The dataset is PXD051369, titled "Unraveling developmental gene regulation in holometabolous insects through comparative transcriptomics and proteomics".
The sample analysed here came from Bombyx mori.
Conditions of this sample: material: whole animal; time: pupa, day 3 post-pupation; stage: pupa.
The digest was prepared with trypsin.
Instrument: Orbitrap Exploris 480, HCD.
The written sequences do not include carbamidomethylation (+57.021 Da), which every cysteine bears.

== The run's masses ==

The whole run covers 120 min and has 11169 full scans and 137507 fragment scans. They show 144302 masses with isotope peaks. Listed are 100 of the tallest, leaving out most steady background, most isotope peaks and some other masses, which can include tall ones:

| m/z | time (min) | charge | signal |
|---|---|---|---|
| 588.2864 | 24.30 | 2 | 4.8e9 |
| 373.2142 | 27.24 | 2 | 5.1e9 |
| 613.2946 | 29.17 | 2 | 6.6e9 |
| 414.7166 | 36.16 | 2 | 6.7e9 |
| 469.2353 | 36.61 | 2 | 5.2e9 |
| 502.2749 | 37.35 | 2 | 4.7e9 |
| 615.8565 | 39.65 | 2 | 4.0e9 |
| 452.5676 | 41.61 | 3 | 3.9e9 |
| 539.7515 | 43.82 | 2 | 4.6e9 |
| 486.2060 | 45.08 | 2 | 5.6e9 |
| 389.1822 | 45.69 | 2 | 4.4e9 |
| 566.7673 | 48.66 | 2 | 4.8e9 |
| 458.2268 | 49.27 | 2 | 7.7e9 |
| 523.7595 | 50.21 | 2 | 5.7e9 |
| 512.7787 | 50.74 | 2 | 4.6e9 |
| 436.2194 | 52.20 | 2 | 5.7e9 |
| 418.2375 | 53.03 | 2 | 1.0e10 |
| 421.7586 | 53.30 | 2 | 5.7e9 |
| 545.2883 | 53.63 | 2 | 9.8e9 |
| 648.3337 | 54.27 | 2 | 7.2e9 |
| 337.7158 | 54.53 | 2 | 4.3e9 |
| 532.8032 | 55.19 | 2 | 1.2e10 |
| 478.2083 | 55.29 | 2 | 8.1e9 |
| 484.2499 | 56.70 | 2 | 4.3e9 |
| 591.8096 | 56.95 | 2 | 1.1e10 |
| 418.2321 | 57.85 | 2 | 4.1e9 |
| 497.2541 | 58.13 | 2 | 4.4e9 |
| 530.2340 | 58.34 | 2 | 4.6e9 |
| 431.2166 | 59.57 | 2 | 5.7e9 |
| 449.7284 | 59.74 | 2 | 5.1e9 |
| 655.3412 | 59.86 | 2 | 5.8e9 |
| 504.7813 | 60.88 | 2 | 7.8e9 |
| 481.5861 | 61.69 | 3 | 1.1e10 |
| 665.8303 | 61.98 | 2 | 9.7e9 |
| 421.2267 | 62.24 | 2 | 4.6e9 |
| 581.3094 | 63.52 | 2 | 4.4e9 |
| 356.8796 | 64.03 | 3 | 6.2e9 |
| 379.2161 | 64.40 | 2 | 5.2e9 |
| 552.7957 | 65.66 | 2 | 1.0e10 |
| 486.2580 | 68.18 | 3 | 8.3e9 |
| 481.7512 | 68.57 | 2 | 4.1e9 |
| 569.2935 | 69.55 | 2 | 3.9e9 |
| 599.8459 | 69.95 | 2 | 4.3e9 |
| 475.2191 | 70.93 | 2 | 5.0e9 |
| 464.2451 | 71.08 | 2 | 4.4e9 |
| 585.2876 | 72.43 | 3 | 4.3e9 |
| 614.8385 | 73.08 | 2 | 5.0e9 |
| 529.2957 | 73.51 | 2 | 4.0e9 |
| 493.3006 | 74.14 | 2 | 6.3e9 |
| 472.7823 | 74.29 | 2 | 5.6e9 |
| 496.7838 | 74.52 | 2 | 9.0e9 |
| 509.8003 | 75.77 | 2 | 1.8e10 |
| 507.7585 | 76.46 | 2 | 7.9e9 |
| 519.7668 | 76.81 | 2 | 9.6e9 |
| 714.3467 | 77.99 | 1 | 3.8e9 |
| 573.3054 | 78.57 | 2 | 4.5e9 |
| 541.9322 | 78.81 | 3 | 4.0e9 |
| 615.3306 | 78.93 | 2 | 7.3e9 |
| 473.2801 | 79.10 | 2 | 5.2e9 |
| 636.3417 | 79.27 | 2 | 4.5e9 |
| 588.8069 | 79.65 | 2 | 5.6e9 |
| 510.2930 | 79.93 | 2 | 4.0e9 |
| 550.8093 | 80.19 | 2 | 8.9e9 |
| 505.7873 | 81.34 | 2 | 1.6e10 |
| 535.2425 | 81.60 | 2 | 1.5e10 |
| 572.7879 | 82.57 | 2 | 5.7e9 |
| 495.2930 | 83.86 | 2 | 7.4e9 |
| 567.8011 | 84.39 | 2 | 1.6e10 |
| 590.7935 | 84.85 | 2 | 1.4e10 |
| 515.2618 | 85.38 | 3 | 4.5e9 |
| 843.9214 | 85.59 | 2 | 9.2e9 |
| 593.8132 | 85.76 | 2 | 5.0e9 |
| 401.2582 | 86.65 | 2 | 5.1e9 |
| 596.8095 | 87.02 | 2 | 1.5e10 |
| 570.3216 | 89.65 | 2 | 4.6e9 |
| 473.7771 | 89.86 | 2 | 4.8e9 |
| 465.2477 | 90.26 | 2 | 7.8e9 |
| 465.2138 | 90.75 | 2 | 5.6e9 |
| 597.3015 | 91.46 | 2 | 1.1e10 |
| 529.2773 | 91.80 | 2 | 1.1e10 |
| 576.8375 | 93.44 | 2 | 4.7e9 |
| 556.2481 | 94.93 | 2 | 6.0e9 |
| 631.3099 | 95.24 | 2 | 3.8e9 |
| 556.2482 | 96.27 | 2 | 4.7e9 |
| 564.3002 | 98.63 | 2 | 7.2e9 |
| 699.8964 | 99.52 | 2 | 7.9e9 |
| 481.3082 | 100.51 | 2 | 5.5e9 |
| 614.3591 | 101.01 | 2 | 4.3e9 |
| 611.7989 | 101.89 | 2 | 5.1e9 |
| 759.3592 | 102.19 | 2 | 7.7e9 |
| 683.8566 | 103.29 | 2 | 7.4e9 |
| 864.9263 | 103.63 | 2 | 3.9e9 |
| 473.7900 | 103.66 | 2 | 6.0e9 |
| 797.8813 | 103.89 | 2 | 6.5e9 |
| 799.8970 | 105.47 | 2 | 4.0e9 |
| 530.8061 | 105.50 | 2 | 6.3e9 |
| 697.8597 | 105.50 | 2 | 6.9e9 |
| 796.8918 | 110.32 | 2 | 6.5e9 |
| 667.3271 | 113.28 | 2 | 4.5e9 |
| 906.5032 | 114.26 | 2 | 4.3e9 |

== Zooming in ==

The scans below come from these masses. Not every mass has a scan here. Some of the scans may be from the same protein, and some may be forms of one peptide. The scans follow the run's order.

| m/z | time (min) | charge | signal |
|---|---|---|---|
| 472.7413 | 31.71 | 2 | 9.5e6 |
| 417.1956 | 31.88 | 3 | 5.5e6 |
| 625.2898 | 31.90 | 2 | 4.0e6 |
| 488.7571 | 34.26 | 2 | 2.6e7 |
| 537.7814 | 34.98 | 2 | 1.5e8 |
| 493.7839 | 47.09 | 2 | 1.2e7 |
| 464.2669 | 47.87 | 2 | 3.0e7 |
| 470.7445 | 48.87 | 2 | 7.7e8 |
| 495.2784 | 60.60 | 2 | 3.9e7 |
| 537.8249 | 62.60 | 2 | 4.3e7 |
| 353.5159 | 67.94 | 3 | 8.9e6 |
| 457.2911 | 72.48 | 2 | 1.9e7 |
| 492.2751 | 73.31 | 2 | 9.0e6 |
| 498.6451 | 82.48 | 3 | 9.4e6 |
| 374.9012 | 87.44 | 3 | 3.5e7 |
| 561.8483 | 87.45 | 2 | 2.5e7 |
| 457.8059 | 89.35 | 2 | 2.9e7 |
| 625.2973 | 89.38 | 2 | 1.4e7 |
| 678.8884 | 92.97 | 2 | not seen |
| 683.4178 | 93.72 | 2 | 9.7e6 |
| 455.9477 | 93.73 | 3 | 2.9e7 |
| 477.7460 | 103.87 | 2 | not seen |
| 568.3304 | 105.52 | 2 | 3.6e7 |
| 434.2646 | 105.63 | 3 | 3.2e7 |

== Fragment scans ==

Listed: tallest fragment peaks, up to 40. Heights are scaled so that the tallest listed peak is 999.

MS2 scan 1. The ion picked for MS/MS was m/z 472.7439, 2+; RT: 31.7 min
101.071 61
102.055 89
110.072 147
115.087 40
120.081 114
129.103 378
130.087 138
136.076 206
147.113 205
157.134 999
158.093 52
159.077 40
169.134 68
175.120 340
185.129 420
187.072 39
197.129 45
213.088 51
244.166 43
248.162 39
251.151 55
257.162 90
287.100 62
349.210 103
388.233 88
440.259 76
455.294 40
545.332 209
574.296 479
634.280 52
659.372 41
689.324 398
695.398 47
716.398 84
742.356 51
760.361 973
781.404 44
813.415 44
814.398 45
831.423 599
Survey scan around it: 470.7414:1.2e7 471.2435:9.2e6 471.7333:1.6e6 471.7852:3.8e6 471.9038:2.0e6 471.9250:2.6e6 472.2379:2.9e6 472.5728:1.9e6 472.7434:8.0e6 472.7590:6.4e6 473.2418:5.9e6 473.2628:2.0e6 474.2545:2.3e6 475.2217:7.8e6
Matched peaks:
175.120  y1+ +R
388.233  y3+ +NV
574.296  y5+ +GE
689.324  y6+ +D
760.361  y7+ +A
185.129  b2+ +AL
158.093  y1-NH3+
257.162  y2-NH3+
742.356  y7-H2O+
157.134  a2+
159.077  int. AD-CO
187.072  int. AD
102.055  immonium E
Leading candidate: ALADGENVR - almost certain
Protein: GrpE protein homolog (101745958, A0A8R1WH27)

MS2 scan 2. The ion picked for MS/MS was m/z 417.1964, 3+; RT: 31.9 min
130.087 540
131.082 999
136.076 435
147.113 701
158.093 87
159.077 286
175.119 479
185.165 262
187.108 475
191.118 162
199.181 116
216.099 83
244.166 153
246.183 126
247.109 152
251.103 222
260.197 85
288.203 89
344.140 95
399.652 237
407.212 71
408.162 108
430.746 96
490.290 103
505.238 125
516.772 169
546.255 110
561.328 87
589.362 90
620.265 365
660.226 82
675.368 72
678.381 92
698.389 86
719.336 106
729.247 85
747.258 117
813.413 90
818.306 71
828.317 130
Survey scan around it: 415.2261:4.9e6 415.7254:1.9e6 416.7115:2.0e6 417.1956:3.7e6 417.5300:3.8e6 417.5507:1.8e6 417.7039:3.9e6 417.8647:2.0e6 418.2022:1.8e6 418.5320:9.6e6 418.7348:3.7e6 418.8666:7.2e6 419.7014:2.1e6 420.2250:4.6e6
Matched peaks:
147.113  y1+ +K
246.183  y2+ +V
561.328  y5+ +ESV
698.389  y6+ +H
813.413  y7+ +D
407.212  y7++
546.255  y9++ +DY
159.077  b2+ +SA
818.306  b7+
130.087  y1-NH3+
131.082  a2+
187.108  int. SV
136.076  immonium Y
Leading candidate: SADYDHESVVK - almost certain
Protein: Cytochrome P450 (CYP4G22, L0N705)

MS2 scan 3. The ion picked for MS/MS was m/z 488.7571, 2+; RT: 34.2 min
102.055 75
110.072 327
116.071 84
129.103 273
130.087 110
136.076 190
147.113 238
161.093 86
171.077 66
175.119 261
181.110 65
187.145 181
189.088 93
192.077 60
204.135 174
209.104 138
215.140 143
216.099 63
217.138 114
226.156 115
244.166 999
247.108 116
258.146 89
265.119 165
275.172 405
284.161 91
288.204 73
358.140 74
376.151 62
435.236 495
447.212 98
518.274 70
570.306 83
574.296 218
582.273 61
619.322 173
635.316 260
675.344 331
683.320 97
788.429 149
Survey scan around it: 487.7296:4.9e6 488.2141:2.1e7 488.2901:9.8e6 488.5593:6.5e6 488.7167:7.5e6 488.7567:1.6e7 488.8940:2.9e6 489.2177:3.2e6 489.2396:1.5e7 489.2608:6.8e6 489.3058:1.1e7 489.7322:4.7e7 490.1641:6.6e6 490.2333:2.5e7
Matched peaks:
175.119  y1+ +R
574.296  y5+
675.344  y6+ +T
788.429  y7+ +L
189.088  b2+ +ST
171.077  b2-H2O+
284.161  b3-H2O+
161.093  a2+
102.055  immonium E
Leading candidate: STLTGEVNR - highly likely
Protein: Nucleoporin Nup58 (A0A8R2C6J3)

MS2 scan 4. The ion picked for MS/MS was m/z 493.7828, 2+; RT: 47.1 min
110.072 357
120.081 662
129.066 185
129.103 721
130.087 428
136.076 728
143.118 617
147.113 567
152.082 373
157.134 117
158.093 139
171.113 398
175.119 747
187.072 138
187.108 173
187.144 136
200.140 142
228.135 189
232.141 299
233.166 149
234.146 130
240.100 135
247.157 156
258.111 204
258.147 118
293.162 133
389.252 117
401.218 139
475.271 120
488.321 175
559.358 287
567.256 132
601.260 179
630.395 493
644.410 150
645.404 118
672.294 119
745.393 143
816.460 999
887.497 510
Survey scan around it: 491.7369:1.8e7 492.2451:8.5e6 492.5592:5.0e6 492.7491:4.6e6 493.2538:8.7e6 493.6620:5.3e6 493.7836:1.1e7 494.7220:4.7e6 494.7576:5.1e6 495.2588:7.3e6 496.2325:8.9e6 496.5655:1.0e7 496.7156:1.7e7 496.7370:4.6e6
Matched peaks:
175.119  y1+ +R
389.252  y3+ +LT
488.321  y4+ +V
559.358  y5+ +A
630.395  y6+ +A
816.460  y8+ +GE
887.497  y9+ +A
171.113  b2+ +VA
228.135  b3+ +G
158.093  y1-NH3+
143.118  a2+
200.140  a3+
129.066  int. AG
187.072  int. GE
240.100  int. AGE-H2O
258.111  int. AGE
Leading candidate: VAGEAAVLTR - highly likely
Protein: Nucleoporin Nup58 (A0A8R2C6J3)

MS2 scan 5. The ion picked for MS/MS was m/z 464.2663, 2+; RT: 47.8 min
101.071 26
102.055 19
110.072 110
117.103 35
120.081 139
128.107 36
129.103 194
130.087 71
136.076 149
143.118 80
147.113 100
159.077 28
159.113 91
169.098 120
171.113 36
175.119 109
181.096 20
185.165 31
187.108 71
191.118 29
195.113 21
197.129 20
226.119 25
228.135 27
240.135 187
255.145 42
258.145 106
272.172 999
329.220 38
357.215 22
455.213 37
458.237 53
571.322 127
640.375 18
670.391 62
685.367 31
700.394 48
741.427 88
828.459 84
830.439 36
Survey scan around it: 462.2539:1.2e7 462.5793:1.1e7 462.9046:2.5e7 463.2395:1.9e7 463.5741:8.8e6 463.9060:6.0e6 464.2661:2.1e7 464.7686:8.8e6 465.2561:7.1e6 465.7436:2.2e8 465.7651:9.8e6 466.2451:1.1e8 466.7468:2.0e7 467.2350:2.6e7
Matched peaks:
175.119  y1+ +R
272.172  y2+ +P
458.237  y4+ +AD
571.322  y5+ +L
670.391  y6+ +V
741.427  y7+ +A
828.459  y8+ +S
187.108  b2+ +VS
258.145  b3+ +A
357.215  b4+ +V
255.145  y2-NH3+
169.098  b2-H2O+
240.135  b3-H2O+
159.113  a2+
329.220  a4+
143.118  int. AV-CO
159.077  int. SA
171.113  int. AV
Leading candidate: VSAVLADPR - almost certain
Protein: Nucleoporin Nup58 (A0A8R2C6J3)

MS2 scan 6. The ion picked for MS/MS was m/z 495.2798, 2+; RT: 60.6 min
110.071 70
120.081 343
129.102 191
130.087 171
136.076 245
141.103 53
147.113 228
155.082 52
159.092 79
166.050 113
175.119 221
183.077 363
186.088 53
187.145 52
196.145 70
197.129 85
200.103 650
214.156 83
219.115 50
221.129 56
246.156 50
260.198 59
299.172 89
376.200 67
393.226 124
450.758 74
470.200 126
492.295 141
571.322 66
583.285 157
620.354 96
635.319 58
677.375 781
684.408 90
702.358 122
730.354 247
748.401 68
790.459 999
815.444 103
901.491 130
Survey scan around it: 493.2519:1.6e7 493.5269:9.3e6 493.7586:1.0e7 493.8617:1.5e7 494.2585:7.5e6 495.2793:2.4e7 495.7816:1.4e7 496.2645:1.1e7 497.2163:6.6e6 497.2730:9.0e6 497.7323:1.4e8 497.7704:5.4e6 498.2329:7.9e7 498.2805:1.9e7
Matched peaks:
175.119  y1+ +R
246.156  y2+ +A
393.226  y3+ +F
492.295  y4+ +V
620.354  y5+ +Q
677.375  y6+ +G
790.459  y7+ +L
200.103  b2+ +AQ
815.444  b8+
376.200  y3-NH3+
901.491  y8-NH3+
183.077  b2-NH3+
186.088  int. GQ
219.115  int. FA
299.172  int. QLG
120.081  immonium F
Leading candidate: AQLGQVFAR - almost certain
Protein: GrpE protein homolog (101745958, A0A8R1WH27)

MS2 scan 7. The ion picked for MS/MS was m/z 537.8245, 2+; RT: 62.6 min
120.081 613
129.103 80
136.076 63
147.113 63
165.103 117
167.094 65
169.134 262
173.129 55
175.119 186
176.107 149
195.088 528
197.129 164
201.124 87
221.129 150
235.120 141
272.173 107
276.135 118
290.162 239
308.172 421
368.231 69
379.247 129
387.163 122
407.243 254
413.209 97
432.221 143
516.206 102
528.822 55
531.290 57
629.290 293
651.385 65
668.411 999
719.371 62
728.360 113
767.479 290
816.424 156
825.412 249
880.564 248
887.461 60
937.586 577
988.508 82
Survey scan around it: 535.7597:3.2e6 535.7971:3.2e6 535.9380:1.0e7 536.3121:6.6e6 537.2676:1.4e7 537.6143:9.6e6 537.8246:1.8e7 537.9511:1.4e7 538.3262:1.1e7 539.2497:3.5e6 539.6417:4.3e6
Matched peaks:
175.119  y1+ +R
668.411  y6+
767.479  y7+ +V
880.564  y8+ +L
937.586  y9+ +G
195.088  b2+ +HG
308.172  b3+ +L
407.243  b4+ +V
368.231  y3-NH3+
651.385  y6-NH3+
290.162  b3-H2O+
167.094  a2+
379.247  a4+
528.822  precursor-H2O++
169.134  int. VP-CO
197.129  int. VP
Leading candidate: HGLVPVSPLR - almost certain
Protein: GrpE protein homolog (101745958, A0A8R1WH27)
Likely co-fragmented peptide: FQIPHTAPSTVAGER (3+), giving b2+ 276.135, y4+ 432.221, y5+ 531.290, y7+ 719.371, y8+ 816.424, y9+ 887.461, y10+ 988.508

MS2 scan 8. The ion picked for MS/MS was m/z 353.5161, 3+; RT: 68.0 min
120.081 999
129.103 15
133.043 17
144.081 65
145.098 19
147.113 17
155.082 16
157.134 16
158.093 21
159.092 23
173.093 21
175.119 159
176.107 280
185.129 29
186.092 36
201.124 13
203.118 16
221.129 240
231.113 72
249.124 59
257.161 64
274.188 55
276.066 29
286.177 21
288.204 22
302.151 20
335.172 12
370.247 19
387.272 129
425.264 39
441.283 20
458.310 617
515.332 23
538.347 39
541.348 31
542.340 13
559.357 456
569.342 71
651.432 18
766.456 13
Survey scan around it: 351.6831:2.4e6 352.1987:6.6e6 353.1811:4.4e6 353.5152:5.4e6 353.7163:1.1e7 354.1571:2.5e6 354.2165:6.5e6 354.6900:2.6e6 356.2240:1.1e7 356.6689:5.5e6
Matched peaks:
175.119  y1+ +R
288.204  y2+ +L
425.264  y3+ +H
538.347  y4+ +L
651.432  y5+ +I
766.456  y6+ +D
158.093  y1-NH3+
133.043  immonium C(cam)
Leading candidate: MCDILHLR via the M+1 peak - highly likely
Protein: Cytochrome P450 (CYP4G22, L0N705)

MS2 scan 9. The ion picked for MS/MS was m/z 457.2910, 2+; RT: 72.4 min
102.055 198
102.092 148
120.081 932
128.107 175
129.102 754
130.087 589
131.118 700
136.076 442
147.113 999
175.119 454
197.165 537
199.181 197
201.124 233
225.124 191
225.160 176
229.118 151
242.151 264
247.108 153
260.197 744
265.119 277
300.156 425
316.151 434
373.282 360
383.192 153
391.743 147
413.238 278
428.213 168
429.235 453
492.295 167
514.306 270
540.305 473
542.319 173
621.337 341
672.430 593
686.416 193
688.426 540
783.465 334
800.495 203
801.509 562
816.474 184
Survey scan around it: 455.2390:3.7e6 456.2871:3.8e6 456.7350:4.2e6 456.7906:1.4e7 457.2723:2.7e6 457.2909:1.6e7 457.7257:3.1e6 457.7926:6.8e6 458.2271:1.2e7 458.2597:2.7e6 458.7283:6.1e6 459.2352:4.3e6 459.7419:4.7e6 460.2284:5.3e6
Matched peaks:
147.113  y1+ +K
260.197  y2+ +L
373.282  y3+ +I
672.430  y6+ +ADI
800.495  y7+ +Q
242.151  b2+ +LQ
428.213  b4+ +AD
129.102  y1-H2O+
130.087  y1-NH3+
783.465  y7-NH3+
391.743  y7-H2O++
225.124  b2-NH3+
300.156  int. ADI
413.238  int. ADII
Leading candidate: LQADIILK - highly likely
Protein: Cytochrome P450 (CYP4G22, L0N705)

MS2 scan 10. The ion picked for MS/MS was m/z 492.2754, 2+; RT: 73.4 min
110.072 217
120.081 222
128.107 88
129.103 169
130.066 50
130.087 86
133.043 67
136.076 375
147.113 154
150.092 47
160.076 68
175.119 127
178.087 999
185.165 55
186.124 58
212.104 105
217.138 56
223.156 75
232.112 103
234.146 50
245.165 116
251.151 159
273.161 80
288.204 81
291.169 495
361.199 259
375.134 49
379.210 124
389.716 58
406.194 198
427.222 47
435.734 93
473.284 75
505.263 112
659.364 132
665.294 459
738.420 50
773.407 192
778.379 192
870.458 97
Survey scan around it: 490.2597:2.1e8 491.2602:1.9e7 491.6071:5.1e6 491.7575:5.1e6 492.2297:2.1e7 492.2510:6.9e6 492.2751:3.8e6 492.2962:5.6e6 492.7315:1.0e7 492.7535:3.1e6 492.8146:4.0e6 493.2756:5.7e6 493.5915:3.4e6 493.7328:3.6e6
Matched peaks:
175.119  y1+ +R
288.204  y2+ +I
473.284  y4+ +AN
659.364  y5+ +W
773.407  y6+ +N
870.458  y7+ +P
435.734  y7++
427.222  y7-NH3++
Leading candidate: IPNWANIR - highly likely
Protein: Protein-glucosylgalactosylhydroxylysine glucosidase (A0A8R2ALA2)

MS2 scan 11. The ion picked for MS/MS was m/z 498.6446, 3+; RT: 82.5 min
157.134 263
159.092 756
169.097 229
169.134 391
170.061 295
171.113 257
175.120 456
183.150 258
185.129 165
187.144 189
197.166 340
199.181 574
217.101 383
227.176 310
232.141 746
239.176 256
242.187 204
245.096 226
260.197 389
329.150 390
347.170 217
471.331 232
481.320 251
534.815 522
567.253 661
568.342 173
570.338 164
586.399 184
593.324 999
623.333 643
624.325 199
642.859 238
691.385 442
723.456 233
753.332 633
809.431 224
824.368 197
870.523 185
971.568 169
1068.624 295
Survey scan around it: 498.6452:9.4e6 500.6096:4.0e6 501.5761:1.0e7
Matched peaks:
260.197  y2+ +LK
586.399  y5+ +LNV
723.456  y6+ +H
870.523  y7+ +F
971.568  y8+ +T
1068.624  y9+ +P
534.815  y9++
570.338  y10++ +A
242.187  b2+ +KL
568.342  b10++
169.134  b3-H2O++
Leading candidate: KLIAPTFHLNVLK - almost certain
Protein: Cytochrome P450 (CYP4G22, L0N705)

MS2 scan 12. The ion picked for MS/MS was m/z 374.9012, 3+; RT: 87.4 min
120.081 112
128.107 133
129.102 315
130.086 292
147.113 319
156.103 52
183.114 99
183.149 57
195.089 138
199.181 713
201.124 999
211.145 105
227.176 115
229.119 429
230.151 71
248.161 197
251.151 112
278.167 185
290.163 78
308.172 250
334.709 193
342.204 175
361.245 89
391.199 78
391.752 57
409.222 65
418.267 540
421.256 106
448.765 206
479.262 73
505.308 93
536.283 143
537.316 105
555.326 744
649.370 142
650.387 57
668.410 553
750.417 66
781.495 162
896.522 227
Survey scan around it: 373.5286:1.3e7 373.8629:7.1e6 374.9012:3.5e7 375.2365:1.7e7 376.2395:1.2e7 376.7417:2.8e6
Matched peaks:
147.113  y1+ +K
248.161  y2+ +T
361.245  y3+ +L
418.267  y4+ +G
555.326  y5+ +H
278.167  y5++
668.410  y6+ +I
334.709  y6++
781.495  y7+ +I
896.522  y8+ +D
448.765  y8++
505.308  y9++ +L
227.176  b2+ +LL
342.204  b3+ +D
129.102  y1-H2O+
130.086  y1-NH3+
230.151  y2-H2O+
201.124  y4-NH3++
537.316  y5-H2O+
199.181  a2+
195.089  int. HG
229.119  int. LD
251.151  int. IH
308.172  int. IHG
409.222  int. HGLT
421.256  int. IIHG
479.262  int. DIIH
Leading candidate: LLDIIHGLTK - almost certain
Protein: Cytochrome P450 (CYP4G22, L0N705)

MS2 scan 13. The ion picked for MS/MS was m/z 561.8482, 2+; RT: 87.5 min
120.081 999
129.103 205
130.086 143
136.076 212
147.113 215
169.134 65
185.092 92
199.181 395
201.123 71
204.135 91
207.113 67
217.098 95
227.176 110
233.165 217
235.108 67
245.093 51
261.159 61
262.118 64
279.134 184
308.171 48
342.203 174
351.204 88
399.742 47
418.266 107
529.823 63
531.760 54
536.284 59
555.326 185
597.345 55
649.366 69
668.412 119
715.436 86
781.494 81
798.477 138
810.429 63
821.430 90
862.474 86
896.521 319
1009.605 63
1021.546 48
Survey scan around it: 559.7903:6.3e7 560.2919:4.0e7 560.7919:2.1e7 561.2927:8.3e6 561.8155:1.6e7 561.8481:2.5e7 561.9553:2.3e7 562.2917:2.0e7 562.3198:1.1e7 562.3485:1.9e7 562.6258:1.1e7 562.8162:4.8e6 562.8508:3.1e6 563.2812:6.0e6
Same neutral mass as scan 12, at another charge and at about the same time. The peaks in common include scan 12's b2+, b3+, y1+, y4+, y5+, y6+, y7+ and y8+.
Matched peaks:
147.113  y1+ +K
418.266  y4+ +GLT
555.326  y5+ +H
668.412  y6+ +I
781.494  y7+ +I
896.521  y8+ +D
1009.605  y9+ +L
227.176  b2+ +LL
342.203  b3+ +D
129.103  y1-H2O+
130.086  y1-NH3+
199.181  a2+
308.171  int. IHG
Leading candidate: LLDIIHGLTK - almost certain
Protein: Cytochrome P450 (CYP4G22, L0N705)
Likely co-fragmented peptide: FNQATTSISHFVFGK (3+), giving y2+ 204.135, b2+ 262.118, y3+ 351.204, y5+ 597.345, y7+ 821.430, y9+ 1021.546

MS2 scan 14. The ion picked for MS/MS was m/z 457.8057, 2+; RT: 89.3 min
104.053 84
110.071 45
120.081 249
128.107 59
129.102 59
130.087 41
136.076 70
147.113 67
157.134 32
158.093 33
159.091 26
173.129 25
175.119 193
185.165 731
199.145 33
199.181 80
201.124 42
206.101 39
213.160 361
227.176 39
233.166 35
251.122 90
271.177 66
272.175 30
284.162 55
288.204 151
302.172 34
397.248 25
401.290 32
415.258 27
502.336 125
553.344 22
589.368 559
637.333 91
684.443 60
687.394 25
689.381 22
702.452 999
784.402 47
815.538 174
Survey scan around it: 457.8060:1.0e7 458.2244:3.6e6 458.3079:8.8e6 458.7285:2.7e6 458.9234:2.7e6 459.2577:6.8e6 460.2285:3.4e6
Matched peaks:
175.119  y1+ +R
288.204  y2+ +L
401.290  y3+ +I
502.336  y4+ +T
589.368  y5+ +S
702.452  y6+ +L
815.538  y7+ +L
213.160  b2+ +VL
158.093  y1-NH3+
271.177  y2-NH3+
684.443  y6-H2O+
185.165  a2+
173.129  int. LS-CO
199.181  int. LL-CO
201.124  int. LS
227.176  int. LL
284.162  int. LST-H2O
302.172  int. LST
415.258  int. LLST
Leading candidate: VLLSTILR - more likely than not; else VILSTILR - less likely
Protein: Cytochrome P450 (CYP4G22, L0N705)

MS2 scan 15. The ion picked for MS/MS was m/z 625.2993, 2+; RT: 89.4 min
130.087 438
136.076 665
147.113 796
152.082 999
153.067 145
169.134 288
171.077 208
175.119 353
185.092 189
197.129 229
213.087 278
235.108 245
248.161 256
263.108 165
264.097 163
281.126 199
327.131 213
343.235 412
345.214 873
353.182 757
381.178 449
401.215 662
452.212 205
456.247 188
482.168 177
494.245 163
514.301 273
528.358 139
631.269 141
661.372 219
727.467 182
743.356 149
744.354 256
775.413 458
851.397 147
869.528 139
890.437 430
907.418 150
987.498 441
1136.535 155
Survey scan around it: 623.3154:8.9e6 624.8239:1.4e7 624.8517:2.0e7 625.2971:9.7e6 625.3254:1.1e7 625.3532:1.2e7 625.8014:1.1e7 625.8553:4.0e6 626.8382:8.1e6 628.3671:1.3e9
Matched peaks:
175.119  y1+ +R
401.215  y3+ +PE
514.301  y4+ +L
661.372  y5+ +F
775.413  y6+ +N
890.437  y7+ +D
987.498  y8+ +P
494.245  y8++
235.108  a2+
327.131  int. PDN
Leading candidate: FDPDNFLPER - almost certain
Protein: Cytochrome P450 (CYP4G22, L0N705)

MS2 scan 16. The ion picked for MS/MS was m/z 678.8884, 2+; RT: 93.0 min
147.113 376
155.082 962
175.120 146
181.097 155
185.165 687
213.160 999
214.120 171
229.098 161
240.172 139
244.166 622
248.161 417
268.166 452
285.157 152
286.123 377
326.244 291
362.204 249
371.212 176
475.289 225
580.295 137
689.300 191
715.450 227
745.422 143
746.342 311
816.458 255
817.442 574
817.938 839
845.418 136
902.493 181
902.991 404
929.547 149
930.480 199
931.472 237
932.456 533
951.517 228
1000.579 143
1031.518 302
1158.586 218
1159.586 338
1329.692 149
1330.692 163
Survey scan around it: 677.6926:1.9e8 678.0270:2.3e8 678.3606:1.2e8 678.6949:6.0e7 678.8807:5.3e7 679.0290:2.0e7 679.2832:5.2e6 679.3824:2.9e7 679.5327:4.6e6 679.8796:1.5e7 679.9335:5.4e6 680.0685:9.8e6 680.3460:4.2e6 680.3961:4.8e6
Matched peaks:
175.120  y1+ +R
745.422  y7+
816.458  y8+ +A
929.547  y9+ +L
1000.579  y10+ +A
214.120  b3+ +AAA
285.157  b4+ +A
Leading candidate: AAAAAALAAADTVLR via the M+1 peak - highly likely
Protein: Nucleoporin Nup58 (A0A8R2C6J3)

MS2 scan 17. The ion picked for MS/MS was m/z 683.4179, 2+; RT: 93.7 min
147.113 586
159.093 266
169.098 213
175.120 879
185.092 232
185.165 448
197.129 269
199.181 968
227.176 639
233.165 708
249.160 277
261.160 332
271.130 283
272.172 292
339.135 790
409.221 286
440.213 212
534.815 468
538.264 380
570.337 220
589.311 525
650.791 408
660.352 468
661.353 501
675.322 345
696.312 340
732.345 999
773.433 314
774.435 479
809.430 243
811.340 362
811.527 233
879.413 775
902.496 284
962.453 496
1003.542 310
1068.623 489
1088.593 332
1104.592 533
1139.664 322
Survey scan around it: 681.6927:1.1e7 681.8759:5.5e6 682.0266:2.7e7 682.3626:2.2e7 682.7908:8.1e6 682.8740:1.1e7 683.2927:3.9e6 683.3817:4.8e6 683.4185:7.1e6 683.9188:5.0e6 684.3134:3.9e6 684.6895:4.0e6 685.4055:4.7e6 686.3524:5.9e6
Compared with scan 11, the neutral mass is about 128.09 Da lighter. Shared peaks include that scan's y9+, y9++ and y10++.
Matched peaks:
147.113  y1+ +K
1068.623  y9+
534.815  y9++
1139.664  y10+ +A
570.337  y10++
227.176  b2+ +LI
199.181  a2+
Leading candidate: LIAPTFHLNVLK - highly likely
Protein: Cytochrome P450 (CYP4G22, L0N705)

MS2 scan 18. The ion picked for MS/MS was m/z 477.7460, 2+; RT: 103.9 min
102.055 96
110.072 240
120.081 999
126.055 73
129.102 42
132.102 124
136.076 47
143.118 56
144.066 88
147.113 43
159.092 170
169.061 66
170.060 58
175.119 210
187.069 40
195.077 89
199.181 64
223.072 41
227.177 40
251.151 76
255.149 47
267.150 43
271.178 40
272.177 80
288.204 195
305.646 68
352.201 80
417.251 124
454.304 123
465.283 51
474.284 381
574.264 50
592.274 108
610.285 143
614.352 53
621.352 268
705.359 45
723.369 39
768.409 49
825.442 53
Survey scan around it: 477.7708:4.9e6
Matched peaks:
175.119  y1+ +R
288.204  y2+ +L
474.284  y3+ +W
621.352  y4+ +F
825.442  y6+ +GF
187.069  b2+ +EG
271.178  y2-NH3+
169.061  b2-H2O+
102.055  a1+
120.081  immonium F
159.092  immonium W
Leading candidate: EGFFWLR - almost certain
Protein: Major facilitator superfamily (MFS) profile domain-containing protein (A0A8R1WKM1)

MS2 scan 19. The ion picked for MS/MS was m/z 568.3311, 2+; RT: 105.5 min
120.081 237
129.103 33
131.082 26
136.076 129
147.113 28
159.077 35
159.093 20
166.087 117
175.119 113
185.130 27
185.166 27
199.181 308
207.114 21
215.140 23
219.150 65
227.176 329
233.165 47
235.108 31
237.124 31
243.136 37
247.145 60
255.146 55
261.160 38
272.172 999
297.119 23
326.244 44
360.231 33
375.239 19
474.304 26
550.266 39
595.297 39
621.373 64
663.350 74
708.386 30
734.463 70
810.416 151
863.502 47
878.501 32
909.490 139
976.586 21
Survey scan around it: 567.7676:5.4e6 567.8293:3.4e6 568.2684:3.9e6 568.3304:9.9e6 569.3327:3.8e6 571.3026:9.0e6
Matched peaks:
175.119  y1+ +R
272.172  y2+ +P
550.266  y4+ +YD
663.350  y5+ +L
810.416  y6+ +F
909.490  y7+ +V
227.176  b2+ +LL
326.244  b3+ +V
255.146  y2-NH3+
199.181  a2+
219.150  int. VF-CO
233.165  int. FL-CO
247.145  int. VF
261.160  int. FL
360.231  int. LVF
120.081  immonium F
136.076  immonium Y
Leading candidate: LLVFLYDPR - almost certain
Protein: Cytochrome P450 (CYP4G22, L0N705)

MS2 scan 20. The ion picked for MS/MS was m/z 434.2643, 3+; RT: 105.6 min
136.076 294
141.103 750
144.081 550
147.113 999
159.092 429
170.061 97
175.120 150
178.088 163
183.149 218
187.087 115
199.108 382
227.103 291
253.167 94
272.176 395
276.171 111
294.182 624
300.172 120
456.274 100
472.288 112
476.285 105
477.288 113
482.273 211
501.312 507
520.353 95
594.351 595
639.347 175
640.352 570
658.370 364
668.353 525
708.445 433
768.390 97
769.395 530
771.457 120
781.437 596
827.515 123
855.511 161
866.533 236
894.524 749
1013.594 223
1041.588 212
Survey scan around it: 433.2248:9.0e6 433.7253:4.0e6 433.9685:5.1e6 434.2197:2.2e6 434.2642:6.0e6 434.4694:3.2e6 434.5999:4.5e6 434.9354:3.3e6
Matched peaks:
147.113  y1+ +K
294.182  y2+ +F
520.353  y4+ +LL
501.312  y8++
594.351  y9++ +W
300.172  b2+ +IW
781.437  b6+
894.524  b7+ +L
276.171  y2-H2O+
272.176  a2+
866.533  a7+
456.274  int. WLR
482.273  int. LRPD
159.092  immonium W
Leading candidate: IWLRPDLLFK - almost certain
Protein: Cytochrome P450 (CYP4G22, L0N705)

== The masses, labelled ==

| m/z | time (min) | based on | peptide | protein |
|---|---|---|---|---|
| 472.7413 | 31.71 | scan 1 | ALADGENVR | GrpE protein homolog (A0A8R1WH27) |
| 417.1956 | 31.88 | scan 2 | SADYDHESVVK | CYP4G22 |
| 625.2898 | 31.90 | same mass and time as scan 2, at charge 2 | SADYDHESVVK | CYP4G22 |
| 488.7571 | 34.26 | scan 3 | STLTGEVNR | Nucleoporin Nup58 (A0A8R2C6J3) |
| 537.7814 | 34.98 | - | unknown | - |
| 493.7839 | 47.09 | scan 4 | VAGEAAVLTR | Nucleoporin Nup58 (A0A8R2C6J3) |
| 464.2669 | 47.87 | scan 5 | VSAVLADPR | Nucleoporin Nup58 (A0A8R2C6J3) |
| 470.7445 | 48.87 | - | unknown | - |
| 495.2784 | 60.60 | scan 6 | AQLGQVFAR | GrpE protein homolog (A0A8R1WH27) |
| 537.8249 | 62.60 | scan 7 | HGLVPVSPLR | GrpE protein homolog (A0A8R1WH27) |
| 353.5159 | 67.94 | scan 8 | MCDILHLR via the M+1 peak | CYP4G22 |
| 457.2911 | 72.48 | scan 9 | LQADIILK | CYP4G22 |
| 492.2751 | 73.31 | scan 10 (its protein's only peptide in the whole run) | IPNWANIR | Protein-glucosylgalactosylhydroxylysine glucosidase (A0A8R2ALA2) (rests on one peptide) |
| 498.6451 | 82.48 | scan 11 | KLIAPTFHLNVLK | CYP4G22 |
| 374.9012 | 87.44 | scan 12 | LLDIIHGLTK | CYP4G22 |
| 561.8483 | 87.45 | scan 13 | LLDIIHGLTK | CYP4G22 |
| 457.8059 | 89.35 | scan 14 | VLLSTILR (I or L uncertain) | CYP4G22 |
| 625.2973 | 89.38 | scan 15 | FDPDNFLPER | CYP4G22 |
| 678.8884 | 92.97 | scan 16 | AAAAAALAAADTVLR via the M+1 peak | Nucleoporin Nup58 (A0A8R2C6J3) |
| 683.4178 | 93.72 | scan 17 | LIAPTFHLNVLK | CYP4G22 |
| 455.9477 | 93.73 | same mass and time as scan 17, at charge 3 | LIAPTFHLNVLK | CYP4G22 |
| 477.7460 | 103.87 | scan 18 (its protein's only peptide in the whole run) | EGFFWLR | Major facilitator superfamily (MFS) profile domain-containing protein (A0A8R1WKM1) (rests on one peptide) |
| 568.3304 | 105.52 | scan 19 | LLVFLYDPR | CYP4G22 |
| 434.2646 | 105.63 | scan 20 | IWLRPDLLFK | CYP4G22 |

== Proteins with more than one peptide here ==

- Scans 1, 6 and 7: 3 peptides of GrpE protein homolog (101745958, A0A8R1WH27). These scans cover residues 85-93 and 154-172 of its 220 residues.
- Scans 2, 8, 9, 11, 12, 13, 14, 15, 17, 19 and 20: 10 peptides of Cytochrome P450 (CYP4G22, L0N705). These scans cover residues 80-90, 97-105, 147-159, 223-230, 234-243, 254-263, 469-478, 509-516 and 531-538 of its 558 residues.
- Scans 3, 4, 5 and 16: 4 peptides of Nucleoporin Nup58 (A0A8R2C6J3). These scans cover residues 287-296, 317-331 and 459-476 of its 547 residues.